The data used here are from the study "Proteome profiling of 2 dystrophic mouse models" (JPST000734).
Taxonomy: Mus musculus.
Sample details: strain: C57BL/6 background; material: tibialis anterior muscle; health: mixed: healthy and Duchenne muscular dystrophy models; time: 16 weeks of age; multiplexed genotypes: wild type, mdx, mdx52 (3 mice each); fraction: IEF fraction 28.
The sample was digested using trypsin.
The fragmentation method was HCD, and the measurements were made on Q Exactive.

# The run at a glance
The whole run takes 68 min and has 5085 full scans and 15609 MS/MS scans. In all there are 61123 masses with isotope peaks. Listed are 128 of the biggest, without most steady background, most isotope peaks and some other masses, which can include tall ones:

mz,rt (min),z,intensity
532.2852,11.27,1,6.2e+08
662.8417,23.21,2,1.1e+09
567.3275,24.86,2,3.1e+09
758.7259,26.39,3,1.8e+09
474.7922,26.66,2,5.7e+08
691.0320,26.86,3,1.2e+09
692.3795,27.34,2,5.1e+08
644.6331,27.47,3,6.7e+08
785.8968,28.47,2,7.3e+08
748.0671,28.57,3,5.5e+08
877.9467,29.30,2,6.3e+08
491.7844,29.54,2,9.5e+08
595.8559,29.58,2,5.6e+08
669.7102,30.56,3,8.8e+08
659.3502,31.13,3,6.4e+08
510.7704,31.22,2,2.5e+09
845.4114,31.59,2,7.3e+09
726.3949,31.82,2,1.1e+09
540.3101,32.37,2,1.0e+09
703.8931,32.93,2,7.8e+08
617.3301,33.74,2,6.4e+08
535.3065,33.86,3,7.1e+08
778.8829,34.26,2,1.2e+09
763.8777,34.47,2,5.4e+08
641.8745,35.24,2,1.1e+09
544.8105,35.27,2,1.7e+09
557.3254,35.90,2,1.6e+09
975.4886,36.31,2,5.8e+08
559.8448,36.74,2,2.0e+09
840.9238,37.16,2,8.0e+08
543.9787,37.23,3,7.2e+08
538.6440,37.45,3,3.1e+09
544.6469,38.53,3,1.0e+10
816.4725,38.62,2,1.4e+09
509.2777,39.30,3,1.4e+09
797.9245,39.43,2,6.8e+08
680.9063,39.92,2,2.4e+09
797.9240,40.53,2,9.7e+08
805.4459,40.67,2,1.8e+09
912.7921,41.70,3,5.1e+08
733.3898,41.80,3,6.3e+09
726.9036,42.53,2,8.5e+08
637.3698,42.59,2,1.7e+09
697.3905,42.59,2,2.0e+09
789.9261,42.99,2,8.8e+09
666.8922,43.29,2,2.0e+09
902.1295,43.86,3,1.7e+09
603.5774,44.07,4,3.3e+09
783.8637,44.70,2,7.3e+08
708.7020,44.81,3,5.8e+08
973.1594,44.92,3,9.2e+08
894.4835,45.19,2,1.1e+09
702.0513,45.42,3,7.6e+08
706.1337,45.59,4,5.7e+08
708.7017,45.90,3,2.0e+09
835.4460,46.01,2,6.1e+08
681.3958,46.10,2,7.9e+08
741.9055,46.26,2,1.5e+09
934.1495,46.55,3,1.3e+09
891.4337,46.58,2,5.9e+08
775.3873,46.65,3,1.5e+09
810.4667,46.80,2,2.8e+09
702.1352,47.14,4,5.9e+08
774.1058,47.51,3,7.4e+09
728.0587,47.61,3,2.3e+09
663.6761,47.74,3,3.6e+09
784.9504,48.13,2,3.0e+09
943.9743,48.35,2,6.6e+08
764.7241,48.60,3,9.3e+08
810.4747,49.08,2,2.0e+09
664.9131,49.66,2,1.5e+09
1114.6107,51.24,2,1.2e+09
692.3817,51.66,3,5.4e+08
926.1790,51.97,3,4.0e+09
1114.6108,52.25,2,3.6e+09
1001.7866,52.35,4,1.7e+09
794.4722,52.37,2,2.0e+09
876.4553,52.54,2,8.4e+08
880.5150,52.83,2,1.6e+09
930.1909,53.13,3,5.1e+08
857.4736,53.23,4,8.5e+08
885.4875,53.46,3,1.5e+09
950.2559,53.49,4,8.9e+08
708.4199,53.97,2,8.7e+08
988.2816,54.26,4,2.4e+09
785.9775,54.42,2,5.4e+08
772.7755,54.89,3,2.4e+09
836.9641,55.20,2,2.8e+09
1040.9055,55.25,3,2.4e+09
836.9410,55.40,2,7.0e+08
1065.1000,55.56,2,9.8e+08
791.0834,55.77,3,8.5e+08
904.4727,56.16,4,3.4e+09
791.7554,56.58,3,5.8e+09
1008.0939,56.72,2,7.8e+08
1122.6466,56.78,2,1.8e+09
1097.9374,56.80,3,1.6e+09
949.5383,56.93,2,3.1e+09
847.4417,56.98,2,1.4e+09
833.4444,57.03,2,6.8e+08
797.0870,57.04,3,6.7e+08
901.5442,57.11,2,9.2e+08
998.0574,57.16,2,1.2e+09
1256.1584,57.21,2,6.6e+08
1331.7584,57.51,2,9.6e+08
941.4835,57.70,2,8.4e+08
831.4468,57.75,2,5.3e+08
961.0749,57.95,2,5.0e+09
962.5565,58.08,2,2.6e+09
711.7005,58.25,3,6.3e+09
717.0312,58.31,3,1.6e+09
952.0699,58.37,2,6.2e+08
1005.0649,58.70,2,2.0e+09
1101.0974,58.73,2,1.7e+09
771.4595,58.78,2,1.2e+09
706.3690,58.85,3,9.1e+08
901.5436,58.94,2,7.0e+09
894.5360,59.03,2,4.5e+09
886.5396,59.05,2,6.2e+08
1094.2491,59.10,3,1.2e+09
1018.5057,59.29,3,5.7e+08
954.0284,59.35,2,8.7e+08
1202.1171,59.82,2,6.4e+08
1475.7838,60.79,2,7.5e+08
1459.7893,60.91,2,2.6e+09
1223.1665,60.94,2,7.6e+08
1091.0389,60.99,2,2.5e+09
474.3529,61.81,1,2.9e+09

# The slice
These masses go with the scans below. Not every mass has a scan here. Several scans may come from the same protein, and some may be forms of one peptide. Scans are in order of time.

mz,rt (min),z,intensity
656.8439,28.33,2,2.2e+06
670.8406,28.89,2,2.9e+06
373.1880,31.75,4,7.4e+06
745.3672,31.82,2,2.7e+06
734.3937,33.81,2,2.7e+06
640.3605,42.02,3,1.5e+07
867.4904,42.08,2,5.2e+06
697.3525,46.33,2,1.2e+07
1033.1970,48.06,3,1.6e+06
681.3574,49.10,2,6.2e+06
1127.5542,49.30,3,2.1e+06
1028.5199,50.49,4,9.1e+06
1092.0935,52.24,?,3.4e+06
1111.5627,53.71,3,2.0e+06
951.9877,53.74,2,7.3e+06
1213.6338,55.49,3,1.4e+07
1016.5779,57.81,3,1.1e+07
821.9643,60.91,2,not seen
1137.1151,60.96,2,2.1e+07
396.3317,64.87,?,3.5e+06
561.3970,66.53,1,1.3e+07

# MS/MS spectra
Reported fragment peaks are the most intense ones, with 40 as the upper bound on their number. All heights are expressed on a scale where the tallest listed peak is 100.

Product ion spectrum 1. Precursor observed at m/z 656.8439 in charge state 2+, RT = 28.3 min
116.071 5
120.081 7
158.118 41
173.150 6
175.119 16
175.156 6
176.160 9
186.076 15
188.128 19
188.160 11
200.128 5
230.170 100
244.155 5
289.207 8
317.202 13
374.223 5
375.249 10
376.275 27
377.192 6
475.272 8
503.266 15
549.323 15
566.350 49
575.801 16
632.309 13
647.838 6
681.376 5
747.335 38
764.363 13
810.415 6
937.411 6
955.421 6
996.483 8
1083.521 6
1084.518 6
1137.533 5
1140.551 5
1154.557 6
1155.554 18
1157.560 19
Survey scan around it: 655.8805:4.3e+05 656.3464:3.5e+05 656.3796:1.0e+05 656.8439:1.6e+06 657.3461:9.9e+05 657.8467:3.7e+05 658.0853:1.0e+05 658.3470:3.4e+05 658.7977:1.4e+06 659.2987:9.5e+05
Candidates, best first:
* [+229.1629]-SGEEDW[+3.9949]K[+229.1629]	high
From: Supervillin (Svil, Q8K4L3)
Matched peaks: 376.275 -> y1, 566.350 -> y2, 681.376 -> y3, 810.415 -> y4, 996.483 -> y6, 317.202 -> b1, 374.223 -> b2, 503.266 -> b3, 632.309 -> b4, 747.335 -> b5, 937.411 -> b6, 549.323 -> y2-NH3, 289.207 -> a1, 475.272 -> a3, 647.838 -> precursor-H2O++, 230.170 -> cleaved tag

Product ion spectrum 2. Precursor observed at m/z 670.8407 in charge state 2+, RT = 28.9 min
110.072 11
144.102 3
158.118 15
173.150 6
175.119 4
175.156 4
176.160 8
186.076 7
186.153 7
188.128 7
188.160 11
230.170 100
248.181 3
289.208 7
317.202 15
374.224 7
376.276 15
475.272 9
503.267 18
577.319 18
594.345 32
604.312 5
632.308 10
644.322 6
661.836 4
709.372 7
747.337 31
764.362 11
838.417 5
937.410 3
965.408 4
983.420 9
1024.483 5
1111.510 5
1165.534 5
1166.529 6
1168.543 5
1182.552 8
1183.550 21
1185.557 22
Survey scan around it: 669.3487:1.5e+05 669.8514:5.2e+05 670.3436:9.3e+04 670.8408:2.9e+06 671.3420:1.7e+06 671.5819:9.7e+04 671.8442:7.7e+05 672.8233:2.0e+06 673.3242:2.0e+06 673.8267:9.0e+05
Compared with scan 1, the neutral mass is about 27.99 Da heavier. The peaks in common include scan 1's b1, b2, b3, b4, b5 and y1. Shifted by that mass: that scan's b6 to 965.408, y2 to 594.345, y3 to 709.372, y4 to 838.417, y6 to 1024.483.
Candidates, best first:
* [+229.1629]-SGEEDW[+31.9898]K[+229.1629]	high
From: Supervillin (Svil, Q8K4L3)
Matched peaks: 376.276 -> y1, 594.345 -> y2, 709.372 -> y3, 838.417 -> y4, 1024.483 -> y6, 317.202 -> b1, 374.224 -> b2, 503.267 -> b3, 632.308 -> b4, 747.337 -> b5, 965.408 -> b6, 577.319 -> y2-NH3, 289.208 -> a1, 475.272 -> a3, 604.312 -> a4, 937.410 -> a6, 661.836 -> precursor-H2O++, 230.170 -> cleaved tag

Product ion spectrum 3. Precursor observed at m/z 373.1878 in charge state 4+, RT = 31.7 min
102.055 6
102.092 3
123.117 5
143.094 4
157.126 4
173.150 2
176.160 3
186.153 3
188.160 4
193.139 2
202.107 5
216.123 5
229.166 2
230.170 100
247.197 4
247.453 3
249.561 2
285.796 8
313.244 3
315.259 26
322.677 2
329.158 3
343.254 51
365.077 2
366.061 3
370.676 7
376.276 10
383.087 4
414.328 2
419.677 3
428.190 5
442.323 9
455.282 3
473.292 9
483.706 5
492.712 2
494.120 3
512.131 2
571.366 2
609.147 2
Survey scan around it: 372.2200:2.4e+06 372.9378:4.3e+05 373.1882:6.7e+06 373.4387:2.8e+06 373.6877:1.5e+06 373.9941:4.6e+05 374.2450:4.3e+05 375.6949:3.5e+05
Candidates, best first:
* [+229.1629]-LVEDM[+15.9949]ENK[+229.1629] plus a calcium ion in place of two protons (+37.947 Da), site not determined	high
From: F-actin-capping protein subunit beta (Capzb, P47757)
Matched peaks: 376.276 -> y1, 329.158 -> y3++, 343.254 -> b1, 442.323 -> b2, 571.366 -> b3, 473.292 -> y2-NH3, 315.259 -> a1, 414.328 -> a2, 102.055 -> immonium E, 230.170 -> cleaved tag

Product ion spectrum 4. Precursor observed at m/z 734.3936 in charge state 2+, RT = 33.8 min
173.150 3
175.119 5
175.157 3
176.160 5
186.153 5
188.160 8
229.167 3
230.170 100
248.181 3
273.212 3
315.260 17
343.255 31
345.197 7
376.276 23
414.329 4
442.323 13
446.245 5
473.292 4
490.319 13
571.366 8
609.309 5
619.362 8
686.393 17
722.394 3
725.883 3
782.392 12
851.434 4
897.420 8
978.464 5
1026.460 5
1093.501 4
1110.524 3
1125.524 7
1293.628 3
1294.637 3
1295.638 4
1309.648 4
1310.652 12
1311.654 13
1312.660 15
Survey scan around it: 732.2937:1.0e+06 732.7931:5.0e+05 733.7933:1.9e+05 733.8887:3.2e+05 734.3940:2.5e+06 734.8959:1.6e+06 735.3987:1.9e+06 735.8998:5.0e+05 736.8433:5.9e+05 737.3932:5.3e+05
Compared with scan 3, this peptide measures about 21.95 Da lighter. Shared peaks include that scan's b1, b2, b3 and y1.
Candidates, best first:
* [+229.1629]-LVEDM[+31.9898]ENK[+229.1629]	high
From: F-actin-capping protein subunit beta (Capzb, P47757)
Matched peaks: 376.276 -> y1, 490.319 -> y2, 619.362 -> y3, 782.392 -> y4, 897.420 -> y5, 1026.460 -> y6, 1125.524 -> y7, 343.255 -> b1, 442.323 -> b2, 571.366 -> b3, 686.393 -> b4, 978.464 -> b6, 473.292 -> y2-NH3, 315.260 -> a1, 414.329 -> a2, 725.883 -> precursor-NH3++, 230.170 -> cleaved tag

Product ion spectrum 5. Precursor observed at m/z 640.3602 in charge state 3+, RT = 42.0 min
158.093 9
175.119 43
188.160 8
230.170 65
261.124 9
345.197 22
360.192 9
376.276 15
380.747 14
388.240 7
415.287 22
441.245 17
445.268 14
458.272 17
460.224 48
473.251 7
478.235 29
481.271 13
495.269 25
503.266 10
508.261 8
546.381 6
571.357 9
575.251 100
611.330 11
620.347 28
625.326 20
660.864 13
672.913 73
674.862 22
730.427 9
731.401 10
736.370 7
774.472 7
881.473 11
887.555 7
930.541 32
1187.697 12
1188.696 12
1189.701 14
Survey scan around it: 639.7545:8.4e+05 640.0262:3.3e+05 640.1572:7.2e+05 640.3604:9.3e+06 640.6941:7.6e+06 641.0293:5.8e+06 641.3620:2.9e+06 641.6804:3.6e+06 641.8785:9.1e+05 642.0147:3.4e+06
Candidates, best first:
* [+229.1629]-DDN[+0.9840]GK[+229.1629]PYVLPSVR	very high
From: Aspartate aminotransferase, mitochondrial (Got2, P05202)
Matched peaks: 175.119 -> y1, 458.272 -> y4, 571.357 -> y5, 930.541 -> y8, 672.913 -> y10++, 730.427 -> y11++, 345.197 -> b1, 460.224 -> b2, 575.251 -> b3, 495.269 -> b5++, 625.326 -> b7++, 674.862 -> b8++, 731.401 -> b9++, 158.093 -> y1-NH3, 441.245 -> y4-NH3, 261.124 -> internal PY, 360.192 -> internal PYV, 415.287 -> internal GK[+229.1629], 230.170 -> cleaved tag

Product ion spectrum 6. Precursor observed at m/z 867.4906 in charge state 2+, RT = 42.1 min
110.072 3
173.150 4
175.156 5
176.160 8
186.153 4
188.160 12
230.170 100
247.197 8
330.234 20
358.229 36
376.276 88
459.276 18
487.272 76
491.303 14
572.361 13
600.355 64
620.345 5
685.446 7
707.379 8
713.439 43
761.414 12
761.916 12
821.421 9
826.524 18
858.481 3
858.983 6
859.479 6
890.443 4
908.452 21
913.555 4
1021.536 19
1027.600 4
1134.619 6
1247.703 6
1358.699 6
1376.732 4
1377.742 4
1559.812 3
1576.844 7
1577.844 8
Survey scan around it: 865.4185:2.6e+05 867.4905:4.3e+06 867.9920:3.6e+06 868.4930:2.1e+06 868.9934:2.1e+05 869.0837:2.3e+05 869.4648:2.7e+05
Candidates, best first:
* [+229.1629]-QELILSNSEDK[+229.1629]	very high
From: Coatomer subunit alpha (Copa, Q8CIE6)
Matched peaks: 376.276 -> y1, 491.303 -> y2, 620.345 -> y3, 707.379 -> y4, 821.421 -> y5, 908.452 -> y6, 1021.536 -> y7, 1134.619 -> y8, 1247.703 -> y9, 358.229 -> b1, 487.272 -> b2, 600.355 -> b3, 713.439 -> b4, 826.524 -> b5, 913.555 -> b6, 1027.600 -> b7, 1358.699 -> b10, 890.443 -> y6-H2O, 330.234 -> a1, 459.276 -> a2, 572.361 -> a3, 685.446 -> a4, 858.481 -> precursor-H2O++, 230.170 -> cleaved tag, 858.983 -> precursor-H2O++ 13C, 859.479 -> precursor-H2O++ 13C2

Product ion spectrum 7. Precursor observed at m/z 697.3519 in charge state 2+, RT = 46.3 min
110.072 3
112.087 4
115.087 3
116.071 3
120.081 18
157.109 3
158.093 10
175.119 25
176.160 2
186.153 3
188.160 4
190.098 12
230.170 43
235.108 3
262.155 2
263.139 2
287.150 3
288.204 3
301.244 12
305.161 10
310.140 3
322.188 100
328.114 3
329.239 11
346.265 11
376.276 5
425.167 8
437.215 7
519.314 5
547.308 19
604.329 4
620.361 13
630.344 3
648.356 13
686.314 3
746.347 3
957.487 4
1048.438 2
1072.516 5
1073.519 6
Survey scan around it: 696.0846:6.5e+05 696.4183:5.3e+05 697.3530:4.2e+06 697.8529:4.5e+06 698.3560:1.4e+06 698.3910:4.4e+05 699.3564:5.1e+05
Candidates, best first:
* [+229.1629]-VW[+31.9898]TPPDDFR	high
From: Large ribosomal subunit protein uL13m (Mrpl13, Q9D1P0)
Matched peaks: 175.119 -> y1, 322.188 -> y2, 437.215 -> y3, 746.347 -> y6, 329.239 -> b1, 547.308 -> b2, 648.356 -> b3, 957.487 -> b6, 1072.516 -> b7, 157.109 -> y1-H2O, 158.093 -> y1-NH3, 305.161 -> y2-NH3, 1048.438 -> y8-NH3, 630.344 -> b3-H2O, 301.244 -> a1, 519.314 -> a2, 620.361 -> a3, 310.140 -> internal PPD, 328.114 -> internal PDD, 425.167 -> internal PPDD, 112.087 -> immonium R-NH3, 120.081 -> immonium F, 230.170 -> cleaved tag, 1073.519 -> b7 13C

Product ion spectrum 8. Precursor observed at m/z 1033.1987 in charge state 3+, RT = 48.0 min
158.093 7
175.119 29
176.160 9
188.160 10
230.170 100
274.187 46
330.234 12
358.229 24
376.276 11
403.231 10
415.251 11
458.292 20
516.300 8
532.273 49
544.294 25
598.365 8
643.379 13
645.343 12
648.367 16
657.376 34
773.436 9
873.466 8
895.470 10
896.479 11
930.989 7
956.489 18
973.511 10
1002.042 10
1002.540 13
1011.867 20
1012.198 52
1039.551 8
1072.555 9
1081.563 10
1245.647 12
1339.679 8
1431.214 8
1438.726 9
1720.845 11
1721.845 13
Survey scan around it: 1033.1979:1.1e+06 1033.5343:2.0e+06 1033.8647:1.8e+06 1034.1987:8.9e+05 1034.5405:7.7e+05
Candidates, best first:
* [+229.1629]-QGETM[+15.9949]VEK[+229.1629]PYSEATAQLIDEEVR	very high
From: Mitochondrial inner membrane m-AAA protease component AFG3L1 (Afg3l1, Q920A7)
Matched peaks: 175.119 -> y1, 274.187 -> y2, 403.231 -> y3, 532.273 -> y4, 873.466 -> y7, 1072.555 -> y9, 1720.845 -> y15, 1039.551 -> y16++, 358.229 -> b1, 415.251 -> b2, 544.294 -> b3, 645.343 -> b4, 158.093 -> y1-NH3, 956.489 -> b7-CH4SO, 1339.679 -> b20-NH3++, 330.234 -> a1, 516.300 -> a3, 1011.867 -> precursor-CH4SO+++, 230.170 -> cleaved tag, 1012.198 -> precursor-CH4SO+++ 13C, 1721.845 -> y15 13C

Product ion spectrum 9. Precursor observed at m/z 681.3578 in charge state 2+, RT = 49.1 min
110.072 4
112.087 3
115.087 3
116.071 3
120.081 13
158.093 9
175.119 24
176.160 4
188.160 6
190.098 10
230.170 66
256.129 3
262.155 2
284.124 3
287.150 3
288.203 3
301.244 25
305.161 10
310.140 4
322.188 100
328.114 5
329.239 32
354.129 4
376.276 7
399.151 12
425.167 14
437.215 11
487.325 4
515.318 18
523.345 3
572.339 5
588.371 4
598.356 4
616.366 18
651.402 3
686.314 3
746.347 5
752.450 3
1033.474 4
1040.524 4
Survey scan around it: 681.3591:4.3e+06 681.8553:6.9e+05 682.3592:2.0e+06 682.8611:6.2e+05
Against scan 7, the neutral mass is about 31.99 Da lighter. Recurring here: that scan's b1, y1, y2, y3 and y6. Moved by the same mass: that scan's b2 to 515.318, b3 to 616.366, b7 to 1040.524.
Candidates, best first:
* [+229.1629]-VWTPPDDFR	very high
From: Large ribosomal subunit protein uL13m (Mrpl13, Q9D1P0)
Matched peaks: 175.119 -> y1, 322.188 -> y2, 437.215 -> y3, 746.347 -> y6, 1033.474 -> y8, 329.239 -> b1, 515.318 -> b2, 616.366 -> b3, 1040.524 -> b7, 158.093 -> y1-NH3, 305.161 -> y2-NH3, 598.356 -> b3-H2O, 301.244 -> a1, 487.325 -> a2, 588.371 -> a3, 310.140 -> internal PPD, 328.114 -> internal PDD, 425.167 -> internal PPDD, 112.087 -> immonium R-NH3, 120.081 -> immonium F, 230.170 -> cleaved tag

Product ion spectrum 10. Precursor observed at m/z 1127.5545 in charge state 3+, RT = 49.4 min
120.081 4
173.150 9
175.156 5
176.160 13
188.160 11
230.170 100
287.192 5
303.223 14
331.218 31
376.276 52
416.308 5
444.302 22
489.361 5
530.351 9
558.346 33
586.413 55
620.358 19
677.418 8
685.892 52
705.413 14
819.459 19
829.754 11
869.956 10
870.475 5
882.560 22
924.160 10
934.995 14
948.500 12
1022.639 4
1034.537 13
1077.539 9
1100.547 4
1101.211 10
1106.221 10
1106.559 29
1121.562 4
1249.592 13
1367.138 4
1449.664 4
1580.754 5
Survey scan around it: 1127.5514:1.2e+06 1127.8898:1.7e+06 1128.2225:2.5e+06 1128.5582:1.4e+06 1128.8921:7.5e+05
Candidates, best first:
* [+229.1629]-TLNFNEEGDAEEAM[+15.9949]VDNW[+31.9898]RPAQPLK[+229.1629]	high
From: Carbonic anhydrase 2 (Ca2, P00920)
Matched peaks: 376.276 -> y1, 489.361 -> y2, 586.413 -> y3, 882.560 -> y6, 685.892 -> y9++, 331.218 -> b1, 444.302 -> b2, 558.346 -> b3, 705.413 -> b4, 819.459 -> b5, 948.500 -> b6, 1077.539 -> b7, 1249.592 -> b9, 1449.664 -> b11, 620.358 -> y8-NH3++, 303.223 -> a1, 416.308 -> a2, 530.351 -> a3, 677.418 -> a4, 1106.221 -> precursor-CH4SO+++, 120.081 -> immonium F, 230.170 -> cleaved tag, 1106.559 -> precursor-CH4SO+++ 13C

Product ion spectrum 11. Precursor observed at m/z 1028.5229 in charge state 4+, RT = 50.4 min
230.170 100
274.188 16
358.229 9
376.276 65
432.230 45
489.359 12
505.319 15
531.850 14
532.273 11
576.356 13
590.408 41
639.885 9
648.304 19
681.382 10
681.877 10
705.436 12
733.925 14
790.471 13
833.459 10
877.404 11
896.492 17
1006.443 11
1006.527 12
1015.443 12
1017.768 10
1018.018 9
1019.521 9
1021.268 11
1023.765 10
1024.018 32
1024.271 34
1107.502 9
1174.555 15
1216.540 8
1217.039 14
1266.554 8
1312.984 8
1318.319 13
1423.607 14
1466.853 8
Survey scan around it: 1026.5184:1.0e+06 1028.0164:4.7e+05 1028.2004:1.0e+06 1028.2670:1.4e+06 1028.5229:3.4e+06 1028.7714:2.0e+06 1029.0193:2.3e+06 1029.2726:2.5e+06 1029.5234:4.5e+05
Candidates, best first:
* [+229.1629]-SDSETQTENSDREFSSPFSAVISTSEK[+229.1629]DTIK[+229.1629] with an M+1 precursor	very high
From: Inositol polyphosphate 1-phosphatase (Inpp1, P49442)
Matched peaks: 376.276 -> y1, 489.359 -> y2, 590.408 -> y3, 705.436 -> y4, 531.850 -> y5++, 639.885 -> y7++, 1466.853 -> y9, 733.925 -> y9++, 790.471 -> y10++, 896.492 -> y20+++, 432.230 -> b2, 648.304 -> b4, 877.404 -> b6, 1107.502 -> b8, 1423.607 -> b11, 1015.443 -> b16++, 1216.540 -> b20++, 1006.443 -> b16-H2O++, 1023.765 -> precursor-H2O++++, 1024.018 -> precursor-NH3++++, 230.170 -> cleaved tag, 1024.271 -> precursor-NH3++++ 13C, 1217.039 -> b20++ 13C

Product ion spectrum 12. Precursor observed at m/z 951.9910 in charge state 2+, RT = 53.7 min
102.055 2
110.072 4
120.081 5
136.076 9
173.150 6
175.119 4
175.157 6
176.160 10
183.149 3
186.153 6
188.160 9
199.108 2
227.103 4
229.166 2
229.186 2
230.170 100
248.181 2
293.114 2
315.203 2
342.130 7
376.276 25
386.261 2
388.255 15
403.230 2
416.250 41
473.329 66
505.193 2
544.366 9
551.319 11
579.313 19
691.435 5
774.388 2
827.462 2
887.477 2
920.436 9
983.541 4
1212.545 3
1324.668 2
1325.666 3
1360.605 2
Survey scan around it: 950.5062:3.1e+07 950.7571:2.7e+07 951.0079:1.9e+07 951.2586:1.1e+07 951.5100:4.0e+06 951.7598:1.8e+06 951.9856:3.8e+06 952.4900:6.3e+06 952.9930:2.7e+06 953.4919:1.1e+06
Candidates, best first:
* [+229.1629]-WYPEDYEFAPK[+229.1629]	very high
From: Oligoribonuclease, mitochondrial (Rexo2, Q9D8S4)
Matched peaks: 376.276 -> y1, 473.329 -> y2, 544.366 -> y3, 691.435 -> y4, 983.541 -> y6, 1324.668 -> y9, 416.250 -> b1, 579.313 -> b2, 920.436 -> b5, 1212.545 -> b7, 388.255 -> a1, 551.319 -> a2, 199.108 -> internal PE-CO, 227.103 -> internal PE, 293.114 -> internal YE, 342.130 -> internal PED, 505.193 -> internal YPED, 102.055 -> immonium E, 120.081 -> immonium F, 136.076 -> immonium Y, 230.170 -> cleaved tag, 1325.666 -> y9 13C

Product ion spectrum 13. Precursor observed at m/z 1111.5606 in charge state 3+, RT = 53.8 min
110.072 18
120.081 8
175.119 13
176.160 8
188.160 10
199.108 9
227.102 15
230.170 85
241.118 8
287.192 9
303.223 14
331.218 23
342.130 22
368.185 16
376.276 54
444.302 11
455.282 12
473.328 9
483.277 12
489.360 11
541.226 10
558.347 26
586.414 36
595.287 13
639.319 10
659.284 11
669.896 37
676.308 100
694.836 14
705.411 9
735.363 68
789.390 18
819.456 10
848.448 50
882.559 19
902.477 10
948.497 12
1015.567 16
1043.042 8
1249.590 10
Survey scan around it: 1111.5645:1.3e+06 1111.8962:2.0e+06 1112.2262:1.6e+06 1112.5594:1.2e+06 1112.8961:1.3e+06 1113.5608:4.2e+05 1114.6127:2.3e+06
Compared with scan 10, the neutral mass is about 47.98 Da lighter. The peaks in common include that scan's b4, b5, b6, b9, y1, y2, y3 and y6.
Candidates, best first:
* [+229.1629]-TLNFNEEGDAEEAMVDNWRPAQPLK[+229.1629]	very high
From: Carbonic anhydrase 2 (Ca2, P00920)
Matched peaks: 376.276 -> y1, 489.360 -> y2, 586.414 -> y3, 882.559 -> y6, 669.896 -> y9++, 331.218 -> b1, 444.302 -> b2, 558.347 -> b3, 705.411 -> b4, 819.456 -> b5, 948.497 -> b6, 1249.590 -> b9, 303.223 -> a1, 120.081 -> immonium F, 230.170 -> cleaved tag

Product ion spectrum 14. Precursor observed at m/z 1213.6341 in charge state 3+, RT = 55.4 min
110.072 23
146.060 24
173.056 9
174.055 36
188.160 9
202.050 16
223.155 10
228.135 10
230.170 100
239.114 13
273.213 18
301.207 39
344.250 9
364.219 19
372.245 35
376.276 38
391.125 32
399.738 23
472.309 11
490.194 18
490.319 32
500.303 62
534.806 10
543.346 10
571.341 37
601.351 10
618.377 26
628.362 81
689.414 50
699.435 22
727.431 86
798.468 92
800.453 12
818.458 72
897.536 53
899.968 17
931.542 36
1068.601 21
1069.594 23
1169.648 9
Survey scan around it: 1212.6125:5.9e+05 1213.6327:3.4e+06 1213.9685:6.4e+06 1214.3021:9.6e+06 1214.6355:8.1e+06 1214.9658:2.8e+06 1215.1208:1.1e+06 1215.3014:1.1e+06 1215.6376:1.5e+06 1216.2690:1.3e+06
Candidates, best first:
* [+229.1629]-AAQAGVAVGDW[+31.9898]VLNIDGENAGSLTHIEAQNK[+229.1629]	moderate
From: PDZ and LIM domain protein 7 (Pdlim7, Q3TJD7), if the peptide is right
Matched peaks: 376.276 -> y1, 490.319 -> y2, 618.377 -> y3, 689.414 -> y4, 818.458 -> y5, 931.542 -> y6, 1068.601 -> y7, 534.806 -> y7++, 1169.648 -> y8, 301.207 -> b1, 372.245 -> b2, 500.303 -> b3, 571.341 -> b4, 628.362 -> b5, 727.431 -> b6, 798.468 -> b7, 897.536 -> b8, 1069.594 -> b10, 601.351 -> y3-NH3, 800.453 -> y5-H2O, 273.213 -> a1, 344.250 -> a2, 472.309 -> a3, 543.346 -> a4, 699.435 -> a6, 173.056 -> internal GD, 228.135 -> internal LN, 239.114 -> internal TH, 391.125 -> internal GDW[+31.9898], 490.194 -> internal VGDW[+31.9898], 110.072 -> immonium H, 230.170 -> cleaved tag

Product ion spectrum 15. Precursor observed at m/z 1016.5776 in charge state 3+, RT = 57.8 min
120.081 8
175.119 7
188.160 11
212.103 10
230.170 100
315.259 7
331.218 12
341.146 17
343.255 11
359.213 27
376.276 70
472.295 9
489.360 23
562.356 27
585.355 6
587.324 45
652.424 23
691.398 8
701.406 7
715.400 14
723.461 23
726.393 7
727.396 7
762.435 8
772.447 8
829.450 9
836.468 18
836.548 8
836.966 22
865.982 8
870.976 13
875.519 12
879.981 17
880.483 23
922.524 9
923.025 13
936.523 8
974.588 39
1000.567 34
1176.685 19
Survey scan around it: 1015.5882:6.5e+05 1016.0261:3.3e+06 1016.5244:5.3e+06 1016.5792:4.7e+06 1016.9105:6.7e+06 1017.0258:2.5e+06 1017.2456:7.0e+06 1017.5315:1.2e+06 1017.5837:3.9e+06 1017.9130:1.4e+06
Candidates, best first:
* [+229.1629]-ELDLEENK[+229.1629]LESLPNEIAYLK[+229.1629]	very high
From: Leucine-rich repeat protein SHOC-2 (Shoc2, O88520)
Matched peaks: 376.276 -> y1, 489.360 -> y2, 652.424 -> y3, 723.461 -> y4, 836.548 -> y5, 1176.685 -> y8, 359.213 -> b1, 472.295 -> b2, 587.324 -> b3, 829.450 -> b5, 715.400 -> b8++, 836.468 -> b10++, 879.981 -> b11++, 936.523 -> b12++, 870.976 -> b11-H2O++, 331.218 -> a1, 212.103 -> internal PN, 341.146 -> internal PNE, 230.170 -> cleaved tag, 836.966 -> b10++ 13C, 880.483 -> b11++ 13C

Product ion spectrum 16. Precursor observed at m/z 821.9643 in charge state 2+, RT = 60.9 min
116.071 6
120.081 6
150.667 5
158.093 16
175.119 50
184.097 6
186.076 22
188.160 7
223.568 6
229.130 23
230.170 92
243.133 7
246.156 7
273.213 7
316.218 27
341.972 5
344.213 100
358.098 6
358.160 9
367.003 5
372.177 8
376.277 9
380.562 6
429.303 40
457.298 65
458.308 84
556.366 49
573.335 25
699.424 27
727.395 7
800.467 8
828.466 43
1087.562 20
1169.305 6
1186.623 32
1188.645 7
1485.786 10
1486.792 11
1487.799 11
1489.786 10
Candidates, best first:
* [+229.1629]-NIVE[+14.0157]EIEDLVAR	high
From: Dolichyl-diphosphooligosaccharide--protein glycosyltransferase subunit 2 (Rpn2, Q9DBG6)
Matched peaks: 175.119 -> y1, 246.156 -> y2, 458.308 -> y4, 573.335 -> y5, 1087.562 -> y9, 1186.623 -> y10, 344.213 -> b1, 457.298 -> b2, 556.366 -> b3, 699.424 -> b4, 828.466 -> b5, 158.093 -> y1-NH3, 229.130 -> y2-NH3, 316.218 -> a1, 429.303 -> a2, 800.467 -> a5, 243.133 -> internal VE[+14.0157], 358.160 -> internal IED, 372.177 -> internal VE[+14.0157]E, 230.170 -> cleaved tag

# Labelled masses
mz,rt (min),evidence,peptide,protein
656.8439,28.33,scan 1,[+229.1629]-SGEEDW[+3.9949]K[+229.1629],Svil
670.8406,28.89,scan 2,[+229.1629]-SGEEDW[+31.9898]K[+229.1629],Svil
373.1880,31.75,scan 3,"[+229.1629]-LVEDM[+15.9949]ENK[+229.1629], carrying a calcium ion in place of two protons (+37.947 Da) at an undetermined site",Capzb
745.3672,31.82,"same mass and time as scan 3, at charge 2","[+229.1629]-LVEDM[+15.9949]ENK[+229.1629], carrying a calcium ion in place of two protons (+37.947 Da) at an undetermined site",Capzb
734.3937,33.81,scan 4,[+229.1629]-LVEDM[+31.9898]ENK[+229.1629],Capzb
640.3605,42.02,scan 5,[+229.1629]-DDN[+0.9840]GK[+229.1629]PYVLPSVR,Got2
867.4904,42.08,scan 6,[+229.1629]-QELILSNSEDK[+229.1629],Copa
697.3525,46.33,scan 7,[+229.1629]-VW[+31.9898]TPPDDFR,Mrpl13
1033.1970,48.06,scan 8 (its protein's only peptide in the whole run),[+229.1629]-QGETM[+15.9949]VEK[+229.1629]PYSEATAQLIDEEVR,Afg3l1 (rests on one peptide)
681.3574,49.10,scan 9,[+229.1629]-VWTPPDDFR,Mrpl13
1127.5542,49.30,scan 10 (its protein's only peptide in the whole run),[+229.1629]-TLNFNEEGDAEEAM[+15.9949]VDNW[+31.9898]RPAQPLK[+229.1629],Ca2 (rests on one peptide)
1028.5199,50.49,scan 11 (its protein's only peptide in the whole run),[+229.1629]-SDSETQTENSDREFSSPFSAVISTSEK[+229.1629]DTIK[+229.1629] with an M+1 precursor,Inpp1 (rests on one peptide)
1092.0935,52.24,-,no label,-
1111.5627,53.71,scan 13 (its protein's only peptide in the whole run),[+229.1629]-TLNFNEEGDAEEAMVDNWRPAQPLK[+229.1629],Ca2 (rests on one peptide)
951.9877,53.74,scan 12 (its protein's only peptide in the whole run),[+229.1629]-WYPEDYEFAPK[+229.1629],Rexo2 (rests on one peptide)
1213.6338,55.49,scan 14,[+229.1629]-AAQAGVAVGDW[+31.9898]VLNIDGENAGSLTHIEAQNK[+229.1629] (uncertain),"Pdlim7, if the peptide is right"
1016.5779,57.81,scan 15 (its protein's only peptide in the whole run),[+229.1629]-ELDLEENK[+229.1629]LESLPNEIAYLK[+229.1629],Shoc2 (rests on one peptide)
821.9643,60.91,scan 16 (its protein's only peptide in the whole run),[+229.1629]-NIVE[+14.0157]EIEDLVAR,Rpn2 (rests on one peptide)
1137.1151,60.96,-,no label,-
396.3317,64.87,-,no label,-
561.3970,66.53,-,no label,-